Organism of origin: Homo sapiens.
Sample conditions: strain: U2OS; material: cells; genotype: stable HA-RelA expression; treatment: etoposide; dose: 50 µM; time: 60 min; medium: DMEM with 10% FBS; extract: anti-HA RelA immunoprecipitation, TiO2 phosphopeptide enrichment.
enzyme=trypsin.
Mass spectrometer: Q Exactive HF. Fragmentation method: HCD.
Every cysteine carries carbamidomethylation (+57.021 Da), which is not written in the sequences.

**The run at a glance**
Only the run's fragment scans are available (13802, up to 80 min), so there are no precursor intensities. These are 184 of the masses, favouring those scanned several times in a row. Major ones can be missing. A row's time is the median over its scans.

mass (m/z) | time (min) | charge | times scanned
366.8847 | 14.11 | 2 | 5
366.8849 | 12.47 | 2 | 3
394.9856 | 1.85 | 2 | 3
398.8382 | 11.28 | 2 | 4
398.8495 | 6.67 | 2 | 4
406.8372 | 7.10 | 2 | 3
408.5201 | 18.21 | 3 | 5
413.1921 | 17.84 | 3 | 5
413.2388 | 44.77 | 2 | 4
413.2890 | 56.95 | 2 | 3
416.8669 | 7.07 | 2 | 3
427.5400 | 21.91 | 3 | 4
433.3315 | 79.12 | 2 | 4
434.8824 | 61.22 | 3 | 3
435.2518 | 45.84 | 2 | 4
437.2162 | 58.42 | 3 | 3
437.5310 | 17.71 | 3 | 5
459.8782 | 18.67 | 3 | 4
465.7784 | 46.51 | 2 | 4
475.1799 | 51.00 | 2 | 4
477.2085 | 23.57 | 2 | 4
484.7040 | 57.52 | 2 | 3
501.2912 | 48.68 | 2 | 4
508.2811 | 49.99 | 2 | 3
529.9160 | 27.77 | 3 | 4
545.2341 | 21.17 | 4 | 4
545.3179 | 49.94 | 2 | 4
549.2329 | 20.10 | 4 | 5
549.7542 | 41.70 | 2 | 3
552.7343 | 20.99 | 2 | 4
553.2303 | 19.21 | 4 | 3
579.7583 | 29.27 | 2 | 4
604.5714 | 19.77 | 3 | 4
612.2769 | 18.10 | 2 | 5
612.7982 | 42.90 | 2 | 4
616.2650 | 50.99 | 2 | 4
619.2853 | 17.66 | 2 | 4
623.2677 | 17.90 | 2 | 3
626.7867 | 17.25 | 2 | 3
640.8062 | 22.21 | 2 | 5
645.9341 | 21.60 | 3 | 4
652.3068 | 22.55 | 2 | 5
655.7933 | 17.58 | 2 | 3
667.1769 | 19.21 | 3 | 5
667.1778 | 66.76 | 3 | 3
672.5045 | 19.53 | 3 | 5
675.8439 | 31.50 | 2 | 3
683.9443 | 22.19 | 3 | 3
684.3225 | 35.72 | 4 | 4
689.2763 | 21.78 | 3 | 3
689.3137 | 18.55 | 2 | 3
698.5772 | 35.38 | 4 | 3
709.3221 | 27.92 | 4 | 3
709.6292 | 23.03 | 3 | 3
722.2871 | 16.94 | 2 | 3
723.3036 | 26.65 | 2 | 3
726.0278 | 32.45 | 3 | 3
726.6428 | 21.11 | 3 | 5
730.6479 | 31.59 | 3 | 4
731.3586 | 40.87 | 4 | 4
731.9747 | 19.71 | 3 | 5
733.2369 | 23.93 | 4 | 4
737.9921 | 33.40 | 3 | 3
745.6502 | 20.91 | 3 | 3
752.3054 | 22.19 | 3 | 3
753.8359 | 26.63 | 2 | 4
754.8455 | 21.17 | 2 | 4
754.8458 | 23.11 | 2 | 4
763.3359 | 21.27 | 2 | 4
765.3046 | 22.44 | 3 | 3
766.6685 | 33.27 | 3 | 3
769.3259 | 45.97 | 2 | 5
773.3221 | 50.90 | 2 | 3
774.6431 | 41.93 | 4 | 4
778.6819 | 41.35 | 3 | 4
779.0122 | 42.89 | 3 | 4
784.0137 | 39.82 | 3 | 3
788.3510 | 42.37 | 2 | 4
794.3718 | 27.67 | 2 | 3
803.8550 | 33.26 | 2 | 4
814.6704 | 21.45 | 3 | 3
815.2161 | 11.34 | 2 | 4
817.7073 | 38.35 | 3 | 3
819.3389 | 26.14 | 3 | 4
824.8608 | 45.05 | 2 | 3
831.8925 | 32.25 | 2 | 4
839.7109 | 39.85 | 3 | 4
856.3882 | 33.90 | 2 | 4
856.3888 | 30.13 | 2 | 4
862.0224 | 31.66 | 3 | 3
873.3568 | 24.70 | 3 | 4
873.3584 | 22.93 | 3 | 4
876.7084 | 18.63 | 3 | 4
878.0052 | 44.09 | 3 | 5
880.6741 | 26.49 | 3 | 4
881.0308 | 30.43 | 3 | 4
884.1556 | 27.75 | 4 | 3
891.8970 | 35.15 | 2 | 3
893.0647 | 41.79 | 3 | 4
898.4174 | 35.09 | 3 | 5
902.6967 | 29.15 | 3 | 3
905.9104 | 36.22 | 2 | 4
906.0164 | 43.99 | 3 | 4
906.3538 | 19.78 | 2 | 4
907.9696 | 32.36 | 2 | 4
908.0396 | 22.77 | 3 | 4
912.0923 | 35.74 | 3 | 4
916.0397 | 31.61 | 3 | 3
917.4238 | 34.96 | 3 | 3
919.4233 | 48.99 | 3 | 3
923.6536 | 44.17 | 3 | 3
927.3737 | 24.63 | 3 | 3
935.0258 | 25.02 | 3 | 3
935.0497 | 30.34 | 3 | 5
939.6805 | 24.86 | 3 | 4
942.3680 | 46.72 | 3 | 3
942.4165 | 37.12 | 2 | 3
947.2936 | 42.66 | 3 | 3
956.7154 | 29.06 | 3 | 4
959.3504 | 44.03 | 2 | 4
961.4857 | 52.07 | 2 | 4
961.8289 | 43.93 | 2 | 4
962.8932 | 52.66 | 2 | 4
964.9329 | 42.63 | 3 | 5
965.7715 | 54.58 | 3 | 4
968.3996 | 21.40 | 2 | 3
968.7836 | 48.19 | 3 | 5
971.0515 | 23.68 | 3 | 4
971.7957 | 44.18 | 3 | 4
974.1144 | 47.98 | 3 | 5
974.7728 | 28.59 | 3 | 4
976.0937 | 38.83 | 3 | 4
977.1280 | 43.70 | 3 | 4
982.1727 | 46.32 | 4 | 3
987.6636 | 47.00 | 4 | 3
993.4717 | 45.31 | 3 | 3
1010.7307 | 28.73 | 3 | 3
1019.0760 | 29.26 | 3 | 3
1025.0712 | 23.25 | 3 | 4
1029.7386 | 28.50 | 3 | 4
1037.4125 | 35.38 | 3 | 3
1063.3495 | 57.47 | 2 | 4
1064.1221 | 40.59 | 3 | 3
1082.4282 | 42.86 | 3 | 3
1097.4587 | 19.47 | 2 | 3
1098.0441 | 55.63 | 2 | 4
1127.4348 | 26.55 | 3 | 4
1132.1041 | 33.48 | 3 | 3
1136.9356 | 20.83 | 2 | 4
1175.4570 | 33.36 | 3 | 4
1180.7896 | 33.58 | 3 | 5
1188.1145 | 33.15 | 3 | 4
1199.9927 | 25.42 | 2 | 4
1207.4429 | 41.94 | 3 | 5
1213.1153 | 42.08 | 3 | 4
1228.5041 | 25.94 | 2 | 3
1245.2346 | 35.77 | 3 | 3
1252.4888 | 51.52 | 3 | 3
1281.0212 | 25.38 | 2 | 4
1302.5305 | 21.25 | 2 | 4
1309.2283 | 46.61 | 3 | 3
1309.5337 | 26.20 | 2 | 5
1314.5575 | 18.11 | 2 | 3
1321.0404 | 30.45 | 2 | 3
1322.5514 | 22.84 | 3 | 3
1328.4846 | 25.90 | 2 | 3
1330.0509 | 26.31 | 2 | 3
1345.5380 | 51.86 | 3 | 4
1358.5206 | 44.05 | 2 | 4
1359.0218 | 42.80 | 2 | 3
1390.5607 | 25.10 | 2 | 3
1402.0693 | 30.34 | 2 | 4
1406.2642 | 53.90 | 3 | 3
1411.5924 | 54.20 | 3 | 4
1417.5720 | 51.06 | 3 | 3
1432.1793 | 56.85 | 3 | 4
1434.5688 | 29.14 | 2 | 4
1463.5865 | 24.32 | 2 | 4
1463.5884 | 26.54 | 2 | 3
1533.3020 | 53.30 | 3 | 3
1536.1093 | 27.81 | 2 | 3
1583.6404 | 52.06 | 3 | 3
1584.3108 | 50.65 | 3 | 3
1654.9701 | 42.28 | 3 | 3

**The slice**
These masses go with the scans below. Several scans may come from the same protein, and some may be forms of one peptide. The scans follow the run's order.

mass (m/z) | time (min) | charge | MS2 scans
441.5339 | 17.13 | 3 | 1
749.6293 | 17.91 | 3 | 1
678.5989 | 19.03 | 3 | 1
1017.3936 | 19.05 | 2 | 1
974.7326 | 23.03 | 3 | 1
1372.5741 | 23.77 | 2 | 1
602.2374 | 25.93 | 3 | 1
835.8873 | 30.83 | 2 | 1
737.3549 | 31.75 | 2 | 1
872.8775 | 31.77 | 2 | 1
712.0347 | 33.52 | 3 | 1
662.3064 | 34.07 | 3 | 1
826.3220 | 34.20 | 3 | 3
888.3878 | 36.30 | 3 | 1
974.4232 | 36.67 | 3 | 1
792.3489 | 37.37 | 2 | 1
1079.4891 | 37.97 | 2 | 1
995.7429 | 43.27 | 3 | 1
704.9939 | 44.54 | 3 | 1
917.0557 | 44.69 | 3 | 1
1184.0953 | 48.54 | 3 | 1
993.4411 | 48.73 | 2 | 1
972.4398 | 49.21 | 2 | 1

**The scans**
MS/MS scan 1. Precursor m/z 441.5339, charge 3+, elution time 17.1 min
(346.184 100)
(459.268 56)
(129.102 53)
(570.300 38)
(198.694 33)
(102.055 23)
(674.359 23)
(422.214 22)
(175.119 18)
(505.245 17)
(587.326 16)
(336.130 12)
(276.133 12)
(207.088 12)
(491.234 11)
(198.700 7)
Peptide: SKS(ph)HESQLGNR
Estimated probability: 0.95
Fragment matches:
E immonium	102.055
y1	175.119
b5-H3PO4++	276.133
y3	346.184
b4-H3PO4	422.214
y4	459.268
y9-H3PO4++	505.245
y5-NH3	570.300
y5	587.326
y6	674.359

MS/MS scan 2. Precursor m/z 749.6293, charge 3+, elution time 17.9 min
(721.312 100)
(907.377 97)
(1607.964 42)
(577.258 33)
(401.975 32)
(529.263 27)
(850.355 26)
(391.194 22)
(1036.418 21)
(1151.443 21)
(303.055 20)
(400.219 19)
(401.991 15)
Peptide: KGDVEGS(ph)QSQDEGEGSGESER
Estimated probability: 0.50
Competing matches: KGDVEGSQS(ph)QDEGEGSGESER (prob. 0.40)
Localization is not certain.
Fragment matches, taking the likeliest candidate:
y3	391.194
b4	400.219
b5	529.263
y5	577.258
y7	721.312
y8	850.355
y9	907.377
y10	1036.418
y11	1151.443

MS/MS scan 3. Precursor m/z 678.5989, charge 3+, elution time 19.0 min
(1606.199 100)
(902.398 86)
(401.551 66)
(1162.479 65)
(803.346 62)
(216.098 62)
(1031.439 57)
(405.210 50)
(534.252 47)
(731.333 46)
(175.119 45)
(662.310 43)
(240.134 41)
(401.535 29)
Peptide: TNDGEEKMEGNS(ph)QETER
Estimated probability: 0.99
Fragment matches:
y1	175.119
b2	216.098
y3	405.210
y4	534.252
y5	662.310
y6-H3PO4	731.333
y14-H3PO4++	803.346
y8-H3PO4	902.398
y9-H3PO4	1031.439
y10-H3PO4	1162.479

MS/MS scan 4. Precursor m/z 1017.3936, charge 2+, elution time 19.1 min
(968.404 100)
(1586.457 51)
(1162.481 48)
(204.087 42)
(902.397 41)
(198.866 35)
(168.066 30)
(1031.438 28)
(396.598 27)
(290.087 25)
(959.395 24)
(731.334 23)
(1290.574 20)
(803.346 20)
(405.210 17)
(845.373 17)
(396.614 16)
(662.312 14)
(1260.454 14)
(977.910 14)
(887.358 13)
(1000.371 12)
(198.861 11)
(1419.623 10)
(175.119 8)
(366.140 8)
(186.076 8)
Same neutral mass as scan 3, in a different charge state and at about the same time. Shared peaks include that scan's y1, y3 and y5.
Peptide: TNDGEEKMEGNS(ph)QETER
Estimated probability: 0.98
Fragment matches:
y1	175.119
y3	405.210
y5	662.312
y6-H3PO4	731.334
y14-H3PO4++	803.346
y7-H3PO4	845.373
b8-H2O	887.358
y8-H3PO4	902.397
prec-H3PO4++	968.404
y8	1000.371
y9-H3PO4	1031.438
y10-H3PO4	1162.481
y10	1260.454
y11-H3PO4	1290.574
y12-H3PO4	1419.623

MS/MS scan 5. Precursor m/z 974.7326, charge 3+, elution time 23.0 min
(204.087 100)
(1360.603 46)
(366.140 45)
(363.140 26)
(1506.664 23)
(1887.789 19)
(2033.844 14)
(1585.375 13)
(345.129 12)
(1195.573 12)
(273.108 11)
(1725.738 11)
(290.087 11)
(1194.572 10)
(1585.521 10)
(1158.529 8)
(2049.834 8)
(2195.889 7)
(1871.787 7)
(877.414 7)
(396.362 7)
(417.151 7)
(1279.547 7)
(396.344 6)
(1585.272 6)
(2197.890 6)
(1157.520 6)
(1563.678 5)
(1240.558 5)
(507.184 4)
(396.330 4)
Peptide: no reliable match

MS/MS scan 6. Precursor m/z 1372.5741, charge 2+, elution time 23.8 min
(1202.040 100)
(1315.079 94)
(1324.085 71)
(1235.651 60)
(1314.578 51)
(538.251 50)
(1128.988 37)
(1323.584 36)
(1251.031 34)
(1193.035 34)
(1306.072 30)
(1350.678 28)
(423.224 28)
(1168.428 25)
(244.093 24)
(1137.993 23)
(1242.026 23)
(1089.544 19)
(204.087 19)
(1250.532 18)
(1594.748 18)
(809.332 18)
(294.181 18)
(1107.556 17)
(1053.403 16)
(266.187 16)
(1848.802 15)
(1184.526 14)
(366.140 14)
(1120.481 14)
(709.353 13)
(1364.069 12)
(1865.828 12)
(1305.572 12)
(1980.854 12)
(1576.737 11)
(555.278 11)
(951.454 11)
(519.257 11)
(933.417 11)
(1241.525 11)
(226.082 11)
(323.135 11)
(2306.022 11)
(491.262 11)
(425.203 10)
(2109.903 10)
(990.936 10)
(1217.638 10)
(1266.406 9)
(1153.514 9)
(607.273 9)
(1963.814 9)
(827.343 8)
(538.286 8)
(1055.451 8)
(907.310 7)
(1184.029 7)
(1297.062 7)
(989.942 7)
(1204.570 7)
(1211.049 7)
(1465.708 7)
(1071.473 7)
Peptide: ENPPVEDS(ph)SDEDDKRNQGNLYDK
Estimated probability: 0.75
Competing matches: ENPPVEDSS(ph)DEDDKRNQGNLYDK (prob. 0.25)
Localization is not certain.
Fragment matches, taking the likeliest candidate:
b2-H2O	226.082
b2	244.093
internal PPV	294.181
b3-H2O	323.135
internal PPVE	423.224
y3	425.203
b5-H2O	519.257
internal PPVED	538.251
y4	538.286
y6	709.353
y16-H3PO4++	933.417
y8	951.454
y17-H3PO4++	990.936
y18-H3PO4++	1055.451
y9-H2O	1089.544
y9	1107.556
y20-H3PO4++	1153.514
y21-H3PO4++	1202.040
y10-H2O	1217.638
y10	1235.651
b22-H3PO4++	1250.532
y21++	1251.031
prec-H3PO4++	1323.584
prec-H3PO4++ iso1	1324.085
y11	1350.678
prec-NH3++	1364.069
y12	1465.708
y13-H2O	1576.737
y13	1594.748
y16-H3PO4	1865.828
y16	1963.814
y17-H3PO4	1980.854
y18-H3PO4	2109.903
y20-H3PO4	2306.022

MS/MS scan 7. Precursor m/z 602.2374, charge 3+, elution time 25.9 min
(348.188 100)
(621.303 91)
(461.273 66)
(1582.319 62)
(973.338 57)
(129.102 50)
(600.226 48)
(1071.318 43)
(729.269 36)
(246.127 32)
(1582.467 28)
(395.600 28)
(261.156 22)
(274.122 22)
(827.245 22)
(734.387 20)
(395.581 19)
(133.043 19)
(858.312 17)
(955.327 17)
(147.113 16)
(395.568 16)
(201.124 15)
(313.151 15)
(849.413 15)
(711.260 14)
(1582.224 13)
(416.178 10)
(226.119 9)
Peptide: KGDDS(ph)DEEDLCISNK
Estimated probability: 0.99
Fragment matches:
y1-H2O	129.102
C(cam) immonium	133.043
y1	147.113
internal IS	201.124
internal LC-CO	246.127
y2	261.156
internal LC	274.122
y3	348.188
b4	416.178
y4	461.273
b6-H3PO4	600.226
y5	621.303
y6	734.387
b7	827.245
y7	849.413
b8-H3PO4	858.312
b9-H3PO4	973.338
b9	1071.318

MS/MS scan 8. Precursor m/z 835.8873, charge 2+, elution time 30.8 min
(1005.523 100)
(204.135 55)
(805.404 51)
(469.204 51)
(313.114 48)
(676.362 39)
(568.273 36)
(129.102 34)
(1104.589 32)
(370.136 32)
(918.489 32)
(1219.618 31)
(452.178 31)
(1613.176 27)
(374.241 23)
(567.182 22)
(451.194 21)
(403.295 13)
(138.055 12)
Peptide: VGS(ph)QDVSLESSQAVGK
Estimated probability: 0.99
Fragment matches:
a2	129.102
y2	204.135
y4	374.241
b5-H3PO4	469.204
b5	567.182
b6-H3PO4	568.273
y7	676.362
y8	805.404
y9	918.489
y10	1005.523
y11	1104.589
y12	1219.618

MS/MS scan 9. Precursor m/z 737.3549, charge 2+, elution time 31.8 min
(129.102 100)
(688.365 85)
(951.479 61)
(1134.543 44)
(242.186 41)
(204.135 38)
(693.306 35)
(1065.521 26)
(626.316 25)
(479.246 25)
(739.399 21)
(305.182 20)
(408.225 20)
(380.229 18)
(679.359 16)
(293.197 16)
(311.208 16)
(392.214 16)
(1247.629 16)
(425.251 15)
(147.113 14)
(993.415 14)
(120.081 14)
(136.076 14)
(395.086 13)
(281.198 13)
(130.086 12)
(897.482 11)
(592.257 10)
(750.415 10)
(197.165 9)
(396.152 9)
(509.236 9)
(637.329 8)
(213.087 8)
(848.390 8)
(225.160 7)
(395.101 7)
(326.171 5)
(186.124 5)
Peptide: KLS(ph)NPDIFSSTGK
Estimated probability: 0.99
Fragment matches:
F immonium	120.081
y1-H2O	129.102
y1-NH3	130.086
y1	147.113
y2-H2O	186.124
y2	204.135
internal PD	213.087
b2-NH3	225.160
b2	242.186
y3	305.182
b3-H3PO4	311.208
internal PDI	326.171
y4	392.214
b4-H3PO4	425.251
y5	479.246
y6	626.316
b6-H3PO4	637.329
prec-H3PO4++	688.365
y7	739.399
b7-H3PO4	750.415
b7	848.390
b8-H3PO4	897.482
y9	951.479
y10	1065.521
y11-H3PO4	1134.543
y12-H3PO4	1247.629

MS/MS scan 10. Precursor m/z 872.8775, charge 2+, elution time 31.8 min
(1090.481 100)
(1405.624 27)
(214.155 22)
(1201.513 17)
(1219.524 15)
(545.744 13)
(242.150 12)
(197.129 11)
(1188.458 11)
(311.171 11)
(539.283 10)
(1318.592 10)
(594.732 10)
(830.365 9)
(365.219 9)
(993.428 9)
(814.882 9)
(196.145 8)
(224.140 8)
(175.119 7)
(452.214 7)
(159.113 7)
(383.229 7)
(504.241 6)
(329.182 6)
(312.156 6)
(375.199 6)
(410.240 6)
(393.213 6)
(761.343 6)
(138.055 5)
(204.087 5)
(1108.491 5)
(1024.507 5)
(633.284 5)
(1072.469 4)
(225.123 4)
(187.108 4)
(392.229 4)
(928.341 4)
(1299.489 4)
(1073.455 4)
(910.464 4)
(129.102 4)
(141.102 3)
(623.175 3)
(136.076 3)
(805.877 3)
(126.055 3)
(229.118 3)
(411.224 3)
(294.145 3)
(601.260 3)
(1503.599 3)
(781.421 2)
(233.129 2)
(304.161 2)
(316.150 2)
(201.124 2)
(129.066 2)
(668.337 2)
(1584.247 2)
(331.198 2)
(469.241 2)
Peptide: QLSVEPYS(ph)QEEAER
Estimated probability: 0.99
Fragment matches:
Y immonium	136.076
internal SV-CO	159.113
y1	175.119
internal SV	187.108
internal LS	201.124
a2	214.155
b2-H2O	224.140
b2-NH3	225.123
internal VE	229.118
b2	242.150
y2	304.161
b3-H2O	311.171
b3-NH3	312.156
internal SVE	316.150
b3	329.182
y3	375.199
b4-H2O	410.240
b4-NH3	411.224
y4	504.241
b5-H2O	539.283
y9-H3PO4++	545.744
y9++	594.732
y5	633.284
y6	761.343
y7-H3PO4	830.365
y7	928.341
y8-H3PO4	993.428
y9-H3PO4	1090.481
y9	1188.458
y10-H3PO4	1219.524
y10-H2O	1299.489
y11-H3PO4	1318.592
y12-H3PO4	1405.624
y12	1503.599

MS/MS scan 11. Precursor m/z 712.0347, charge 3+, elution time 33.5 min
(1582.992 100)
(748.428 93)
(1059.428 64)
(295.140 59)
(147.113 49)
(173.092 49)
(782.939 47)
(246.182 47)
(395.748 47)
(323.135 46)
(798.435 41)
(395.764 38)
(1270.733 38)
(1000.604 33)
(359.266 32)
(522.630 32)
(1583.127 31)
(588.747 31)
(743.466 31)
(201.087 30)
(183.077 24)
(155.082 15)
Peptide: EATGLS(ph)PQAAQEKDGIVIVK
Estimated probability: 0.90
Fragment matches:
y1	147.113
a2	173.092
b2-H2O	183.077
b2	201.087
y2	246.182
y3	359.266
y7	743.466
y14++	748.428
y15-H3PO4++	782.939
y9	1000.604
y12	1270.733

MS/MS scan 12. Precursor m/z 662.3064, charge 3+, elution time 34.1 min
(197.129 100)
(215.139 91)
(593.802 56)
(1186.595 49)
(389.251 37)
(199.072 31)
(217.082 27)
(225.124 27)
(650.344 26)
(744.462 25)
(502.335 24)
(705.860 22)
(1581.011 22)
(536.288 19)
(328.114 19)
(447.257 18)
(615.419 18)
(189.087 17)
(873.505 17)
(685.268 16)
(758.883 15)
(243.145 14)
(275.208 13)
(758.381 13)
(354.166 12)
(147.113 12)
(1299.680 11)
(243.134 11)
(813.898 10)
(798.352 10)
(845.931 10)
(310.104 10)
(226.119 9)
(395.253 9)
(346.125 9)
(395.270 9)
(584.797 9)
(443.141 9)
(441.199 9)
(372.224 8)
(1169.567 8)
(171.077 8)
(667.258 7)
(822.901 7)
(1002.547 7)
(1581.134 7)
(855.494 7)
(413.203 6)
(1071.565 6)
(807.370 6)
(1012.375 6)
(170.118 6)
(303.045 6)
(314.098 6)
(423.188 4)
Peptide: EIESEIDS(ph)EEELINKK
Estimated probability: 0.99
Fragment matches:
y1	147.113
internal ES-CO	189.087
internal ES-H2O	199.072
a2	215.139
internal ES	217.082
b2-H2O	225.124
b2	243.134
internal NK	243.145
y2	275.208
internal ESE-H2O	328.114
internal ESE	346.125
b3-H2O	354.166
y3-NH3	372.224
y3	389.251
b4-H2O	441.199
y4	502.335
y9-H3PO4++	536.288
y10-H3PO4++	593.802
y5	615.419
y11-H3PO4++	650.344
y6	744.462
y13-H3PO4++	758.381
y13-H3PO4++ iso1	758.883
b7-H2O	798.352
y13++	807.370
y14-H3PO4++	822.901
y7-H2O	855.494
y7	873.505
y8	1002.547
y9-H3PO4	1071.565
y10-H3PO4	1186.595
y11-H3PO4	1299.680

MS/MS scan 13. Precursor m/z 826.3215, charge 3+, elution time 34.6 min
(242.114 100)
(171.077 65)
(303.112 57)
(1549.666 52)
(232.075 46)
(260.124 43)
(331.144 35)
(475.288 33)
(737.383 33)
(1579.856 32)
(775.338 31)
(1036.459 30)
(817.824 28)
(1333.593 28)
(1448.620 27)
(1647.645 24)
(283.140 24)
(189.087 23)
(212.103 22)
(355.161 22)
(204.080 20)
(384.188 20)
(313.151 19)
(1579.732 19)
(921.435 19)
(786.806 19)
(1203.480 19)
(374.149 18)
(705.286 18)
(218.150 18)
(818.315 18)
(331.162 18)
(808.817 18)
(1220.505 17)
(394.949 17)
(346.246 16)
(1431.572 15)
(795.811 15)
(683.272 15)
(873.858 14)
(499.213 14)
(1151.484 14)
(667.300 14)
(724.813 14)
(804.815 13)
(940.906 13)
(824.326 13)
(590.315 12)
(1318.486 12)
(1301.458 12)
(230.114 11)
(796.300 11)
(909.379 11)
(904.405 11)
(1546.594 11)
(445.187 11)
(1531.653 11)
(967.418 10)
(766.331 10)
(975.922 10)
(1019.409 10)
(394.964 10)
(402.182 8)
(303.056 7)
Peptide: TSAAACAVTDLS(ph)DDS(ph)DFDEKAK
Estimated probability: 0.98
Fragment matches:
b2-H2O	171.077
b2	189.087
internal AC-CO	204.080
internal SAA-H2O	212.103
y2	218.150
internal SAA	230.114
internal AC	232.075
b3-H2O	242.114
b3	260.124
internal AAC	303.112
b4-H2O	313.151
internal CAV	331.144
b4	331.162
y3	346.246
internal AAAC	374.149
b5-H2O	384.188
internal ACAV	402.182
y4	475.288
y5	590.315
y6	737.383
y14-H3PO4++	824.326
y15-H3PO4++	873.858
y16-H3PO4++	909.379
y8-H3PO4	921.435
y8	1019.409
y9-H3PO4	1036.459
y10-H3PO4	1151.484
y11-H3PO4	1318.486
y12-H3PO4	1431.572
y13-H3PO4	1546.594
y14-H3PO4	1647.645

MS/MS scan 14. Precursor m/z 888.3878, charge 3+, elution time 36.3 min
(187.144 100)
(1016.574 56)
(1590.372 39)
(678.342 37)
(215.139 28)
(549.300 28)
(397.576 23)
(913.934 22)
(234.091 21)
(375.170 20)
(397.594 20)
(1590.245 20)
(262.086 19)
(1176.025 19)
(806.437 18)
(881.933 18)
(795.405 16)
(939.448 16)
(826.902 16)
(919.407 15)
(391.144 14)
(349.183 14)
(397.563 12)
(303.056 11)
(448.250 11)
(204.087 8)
Peptide: TICTFDSSGFESM(ox)S(ph)PIKETVSSR picked at isotope +1
Estimated probability: 0.75
Competing matches: TICTFDSSGFES(ph)M(ox)SPIKETVSSR picked at isotope +1 (prob. 0.20)
Localization is not certain.
Fragment matches, taking the likeliest candidate:
a2	187.144
b2	215.139
internal CT-CO	234.091
internal CT	262.086
y3	349.183
b3	375.170
y4	448.250
y5	549.300
y6	678.342
y7	806.437
y15-H3PO4++	826.902
y17-H3PO4++	913.934
y16++	919.407
y9	1016.574

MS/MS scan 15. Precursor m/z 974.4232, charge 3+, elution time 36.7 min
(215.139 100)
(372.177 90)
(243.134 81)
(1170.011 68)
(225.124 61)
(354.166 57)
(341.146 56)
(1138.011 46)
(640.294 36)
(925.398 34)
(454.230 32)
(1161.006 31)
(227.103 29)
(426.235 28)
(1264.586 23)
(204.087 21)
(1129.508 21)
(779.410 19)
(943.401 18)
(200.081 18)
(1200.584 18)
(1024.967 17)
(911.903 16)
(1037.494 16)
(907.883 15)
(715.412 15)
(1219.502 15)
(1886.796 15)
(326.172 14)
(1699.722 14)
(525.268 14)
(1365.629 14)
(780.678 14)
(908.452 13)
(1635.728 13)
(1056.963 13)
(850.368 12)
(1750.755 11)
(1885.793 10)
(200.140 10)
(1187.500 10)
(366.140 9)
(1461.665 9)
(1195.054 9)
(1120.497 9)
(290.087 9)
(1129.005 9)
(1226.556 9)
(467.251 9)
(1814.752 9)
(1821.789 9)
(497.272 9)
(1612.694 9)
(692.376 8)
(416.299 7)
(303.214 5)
Peptide: ELELPENIADSSCTGS(ph)TEESEM(ox)LKR
Estimated probability: 0.65
Competing matches: ELELPENIADSSCTGST(ph)EESEM(ox)LKR (prob. 0.25)
Localization is not certain.
Fragment matches, taking the likeliest candidate:
y3-NH3++	200.140
a2	215.139
b2-H2O	225.124
internal PE	227.103
b2	243.134
y2	303.214
internal PEN	341.146
b3-H2O	354.166
b3	372.177
y3	416.299
internal LPEN	454.230
b4-H2O	467.251
internal PENIA	525.268
internal PENIAD	640.294
y5	692.376
y6-CH4SO	715.412
y6	779.410
y15-H3PO4++	850.368
y16-H3PO4++	907.883
y7	908.452
y17-H3PO4++	943.401
y8	1037.494
y19-H3PO4++	1056.963
y21-H3PO4++	1170.011
y22-H3PO4++	1226.556
y11-H3PO4	1264.586
y12-H3PO4	1365.629
y14-H3PO4	1612.694
y15-H3PO4	1699.722
y16-H3PO4	1814.752
y17-H3PO4	1885.793
y17-H3PO4 iso1	1886.796

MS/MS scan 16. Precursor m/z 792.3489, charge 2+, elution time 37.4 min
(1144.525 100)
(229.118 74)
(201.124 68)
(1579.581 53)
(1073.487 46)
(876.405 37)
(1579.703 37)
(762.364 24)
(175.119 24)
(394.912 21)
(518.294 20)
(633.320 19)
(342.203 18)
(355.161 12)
Peptide: DLLAS(ph)QNEDLTER
Estimated probability: 0.99
Fragment matches:
y1	175.119
a2	201.124
b2	229.118
b3	342.203
y4	518.294
y5	633.320
y6	762.364
y7	876.405
y9-H3PO4	1073.487
y10-H3PO4	1144.525

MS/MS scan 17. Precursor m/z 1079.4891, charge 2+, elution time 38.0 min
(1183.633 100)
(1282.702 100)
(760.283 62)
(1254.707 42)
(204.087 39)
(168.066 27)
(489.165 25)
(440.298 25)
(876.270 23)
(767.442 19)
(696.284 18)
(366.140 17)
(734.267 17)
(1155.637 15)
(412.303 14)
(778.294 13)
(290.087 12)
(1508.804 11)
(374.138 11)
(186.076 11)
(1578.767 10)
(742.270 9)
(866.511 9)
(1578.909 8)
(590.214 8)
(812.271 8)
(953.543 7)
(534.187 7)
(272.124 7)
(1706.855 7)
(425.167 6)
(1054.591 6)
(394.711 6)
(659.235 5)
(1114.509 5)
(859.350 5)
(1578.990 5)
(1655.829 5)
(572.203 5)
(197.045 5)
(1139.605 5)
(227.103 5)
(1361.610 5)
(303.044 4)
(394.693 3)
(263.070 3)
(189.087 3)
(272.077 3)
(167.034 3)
Peptide: RLAVPTEVSTEVPEM(ox)DT(ph)ST
Estimated probability: 0.50
Competing matches: RLAVPTEVSTEVPEM(ox)DTS(ph)T (prob. 0.45)
Localization is not certain.
Fragment matches, taking the likeliest candidate:
y2-H2O	189.087
internal PE	227.103
internal M(ox)D	263.070
internal PEM(ox)	374.138
a4	412.303
b4	440.298
internal PEM(ox)D	489.165
b7	767.442
y7-H3PO4	778.294
y7-CH4SO	812.271
b8	866.511
y7	876.270
b9	953.543
b10	1054.591
a11	1155.637
b11	1183.633
a12	1254.707
b12	1282.702
b14	1508.804
b15	1655.829
b16-CH4SO	1706.855

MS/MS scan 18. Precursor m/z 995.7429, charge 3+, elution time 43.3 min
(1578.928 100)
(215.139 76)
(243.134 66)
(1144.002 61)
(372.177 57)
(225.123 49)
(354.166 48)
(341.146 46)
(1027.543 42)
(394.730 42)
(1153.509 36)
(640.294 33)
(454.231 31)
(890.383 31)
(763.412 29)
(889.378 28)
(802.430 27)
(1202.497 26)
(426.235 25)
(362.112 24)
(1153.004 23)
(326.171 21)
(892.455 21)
Peptide: ELELPENIADSS(ph)CTGS(ph)TEESEMLKR
Estimated probability: 0.10
Competing matches: ELELPENIADS(ph)SCTGS(ph)TEESEMLKR (prob. 0.10); ELELPENIADS(ph)S(ph)CTGSTEESEMLKR (prob. 0.05); ELELPENIADSSCT(ph)GS(ph)TEESEMLKR (prob. 0.05)
Localization is not certain.
Fragment matches, taking the likeliest candidate:
a2	215.139
b2-H2O	225.123
b2	243.134
internal PEN	341.146
b3-H2O	354.166
b3	372.177
internal LPEN	454.231
internal PENIAD	640.294
y6	763.412
y7	892.455

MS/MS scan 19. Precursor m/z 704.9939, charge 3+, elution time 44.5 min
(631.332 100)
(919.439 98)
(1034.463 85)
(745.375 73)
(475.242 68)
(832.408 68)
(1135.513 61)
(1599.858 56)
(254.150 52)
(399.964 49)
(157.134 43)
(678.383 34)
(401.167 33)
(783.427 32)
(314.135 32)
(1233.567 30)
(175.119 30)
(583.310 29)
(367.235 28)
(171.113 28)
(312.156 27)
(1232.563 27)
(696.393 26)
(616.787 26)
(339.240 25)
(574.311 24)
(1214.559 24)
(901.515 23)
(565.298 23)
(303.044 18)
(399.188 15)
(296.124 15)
Peptide: ALS(ph)IESLSPTDSSNGVNWR
Estimated probability: 0.55
Competing matches: ALSIES(ph)LSPTDSSNGVNWR (prob. 0.25); ALSIESLS(ph)PTDSSNGVNWR (prob. 0.15)
Localization is not certain.
Fragment matches, taking the likeliest candidate:
a2	157.134
y1	175.119
b3-H3PO4	254.150
internal PTD-H2O	296.124
internal PTD	314.135
b4-H3PO4	367.235
internal SPTD	401.167
y3	475.242
y4	574.311
b6-H3PO4	583.310
y11++	616.787
y5	631.332
b7-H3PO4	696.393
y6	745.375
b8-H3PO4	783.427
y7	832.408
y8	919.439
y9	1034.463
y10	1135.513
y11-H2O	1214.559
y11	1232.563
y11 iso1	1233.567

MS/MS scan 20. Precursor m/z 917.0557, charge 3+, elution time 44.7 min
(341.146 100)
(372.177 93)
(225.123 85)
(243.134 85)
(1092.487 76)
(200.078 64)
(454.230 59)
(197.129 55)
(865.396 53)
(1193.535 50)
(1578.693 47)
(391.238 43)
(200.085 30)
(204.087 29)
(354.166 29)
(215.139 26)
Peptide: ELELPENIADSSCTGS(ph)TEESEMLK
Estimated probability: 0.65
Competing matches: ELELPENIADSSCTGST(ph)EESEMLK (prob. 0.20); ELELPENIADSSCTGSTEES(ph)EMLK (prob. 0.05)
Localization is not certain.
Fragment matches, taking the likeliest candidate:
a2	215.139
b2-H2O	225.123
b2	243.134
internal PEN	341.146
b3-H2O	354.166
b3	372.177
y3	391.238
internal LPEN	454.230
y7	865.396
y10-H3PO4	1092.487
y11-H3PO4	1193.535

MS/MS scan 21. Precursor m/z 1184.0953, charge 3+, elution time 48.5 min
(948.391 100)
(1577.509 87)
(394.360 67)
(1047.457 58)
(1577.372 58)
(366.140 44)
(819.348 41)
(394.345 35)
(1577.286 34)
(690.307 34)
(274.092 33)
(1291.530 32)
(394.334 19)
Peptide: YEDEVFGDS(ph)EPELDEES(ph)EDEVEEEQEER
Estimated probability: 0.55
Fragment matches:
y5	690.307
y6	819.348
y7	948.391
y8	1047.457
y10	1291.530

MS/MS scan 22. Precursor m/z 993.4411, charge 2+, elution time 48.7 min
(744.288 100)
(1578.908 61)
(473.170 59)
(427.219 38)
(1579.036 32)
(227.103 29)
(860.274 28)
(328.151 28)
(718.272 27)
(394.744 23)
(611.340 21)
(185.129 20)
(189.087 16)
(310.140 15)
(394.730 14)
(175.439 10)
Peptide: LAVPTEVSTEVPEMDTS(ph)T
Estimated probability: 0.40
Competing matches: LAVPTEVSTEVPEMDTST(ph) (prob. 0.10); LAVPTEVSTEVPEMDT(ph)ST (prob. 0.10)
Localization is not certain.
Fragment matches, taking the likeliest candidate:
b2	185.129
y2-H3PO4	189.087
b6	611.340
y7	860.274

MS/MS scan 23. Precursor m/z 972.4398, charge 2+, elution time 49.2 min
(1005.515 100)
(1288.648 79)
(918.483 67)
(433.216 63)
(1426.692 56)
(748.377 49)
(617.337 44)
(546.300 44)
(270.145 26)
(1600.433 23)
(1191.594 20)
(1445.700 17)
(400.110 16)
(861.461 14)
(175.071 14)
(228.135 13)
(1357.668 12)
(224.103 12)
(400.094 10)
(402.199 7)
Peptide: SSLNSS(ph)PWSGLMALGNSR
Estimated probability: 0.95
Fragment matches:
b2	175.071
internal LN	228.135
b3-H2O	270.145
b4	402.199
y4	433.216
y5	546.300
y6	617.337
y7	748.377
y8	861.461
y9	918.483
y10	1005.515
y11	1191.594
y12	1288.648
y13-H3PO4	1357.668

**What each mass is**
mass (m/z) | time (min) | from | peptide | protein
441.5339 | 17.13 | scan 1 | SKS(ph)HESQLGNR | KSR1
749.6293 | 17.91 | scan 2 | KGDVEGS(ph)QSQDEGEGSGESER (site uncertain) | SMC3
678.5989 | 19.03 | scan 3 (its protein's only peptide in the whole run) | TNDGEEKMEGNS(ph)QETER | SNAPC1 (rests on one peptide)
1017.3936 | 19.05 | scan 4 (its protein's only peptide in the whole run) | TNDGEEKMEGNS(ph)QETER | SNAPC1 (rests on one peptide)
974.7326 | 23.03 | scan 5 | not assigned | -
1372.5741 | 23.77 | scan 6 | ENPPVEDS(ph)SDEDDKRNQGNLYDK (site uncertain) | STT3B
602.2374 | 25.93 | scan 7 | KGDDS(ph)DEEDLCISNK | STARD13
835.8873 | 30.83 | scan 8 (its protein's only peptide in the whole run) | VGS(ph)QDVSLESSQAVGK | TENT4B (or a close relative) (rests on one peptide)
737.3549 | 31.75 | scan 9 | KLS(ph)NPDIFSSTGK | MAST2
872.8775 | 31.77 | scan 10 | QLSVEPYS(ph)QEEAER | ZNF593
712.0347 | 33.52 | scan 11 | EATGLS(ph)PQAAQEKDGIVIVK | ZKSCAN1
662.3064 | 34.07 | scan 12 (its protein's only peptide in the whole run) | EIESEIDS(ph)EEELINKK | MCM6 (rests on one peptide)
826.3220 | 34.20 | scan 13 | TSAAACAVTDLS(ph)DDS(ph)DFDEKAK | UTP3
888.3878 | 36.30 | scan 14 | TICTFDSSGFESM(ox)S(ph)PIKETVSSR picked at isotope +1 (site uncertain) | CDCA2
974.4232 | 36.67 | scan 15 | ELELPENIADSSCTGS(ph)TEESEM(ox)LKR (site uncertain) | MAP3K8
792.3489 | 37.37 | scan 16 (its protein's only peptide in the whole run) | DLLAS(ph)QNEDLTER | SLX4IP (rests on one peptide)
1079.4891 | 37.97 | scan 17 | RLAVPTEVSTEVPEM(ox)DT(ph)ST (site uncertain) | ZNF593
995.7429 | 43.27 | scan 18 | ELELPENIADSS(ph)CTGS(ph)TEESEMLKR (only a guess) | MAP3K8, if the peptide is right
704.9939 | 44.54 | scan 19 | ALS(ph)IESLSPTDSSNGVNWR (site uncertain) | STARD13
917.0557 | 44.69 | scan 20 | ELELPENIADSSCTGS(ph)TEESEMLK (site uncertain) | MAP3K8
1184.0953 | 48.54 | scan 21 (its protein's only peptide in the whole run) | YEDEVFGDS(ph)EPELDEES(ph)EDEVEEEQEER (uncertain) | G3BP2, if the peptide is right (rests on one peptide)
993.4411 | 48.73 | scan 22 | LAVPTEVSTEVPEMDTS(ph)T (only a guess) | ZNF593, if the peptide is right
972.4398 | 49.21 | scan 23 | SSLNSS(ph)PWSGLMALGNSR | STT3B

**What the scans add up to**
- Scans 6 and 23: 2 peptides of Dolichyl-diphosphooligosaccharide--protein glycosyltransferase subunit STT3B (STT3B, Q8TCJ2). These scans cover residues 13-30 and 491-513 of its 826 residues.
- Scans 7 and 19: 2 peptides of StAR-related lipid transfer protein 13 (STARD13, Q9Y3M8). These scans cover residues 129-143 and 409-427 of its 1113 residues.
- Scans 10 and 17: 2 peptides of Zinc finger protein 593 (ZNF593, O00488). These scans cover residues 91-104 and 116-134 of its 134 residues. Scan 22 may belong here too.
- Scans 15 and 20: 2 peptides of Mitogen-activated protein kinase kinase kinase 8 (MAP3K8, P41279). These scans cover residues 416-440 of its 467 residues. Scan 18 may belong here too.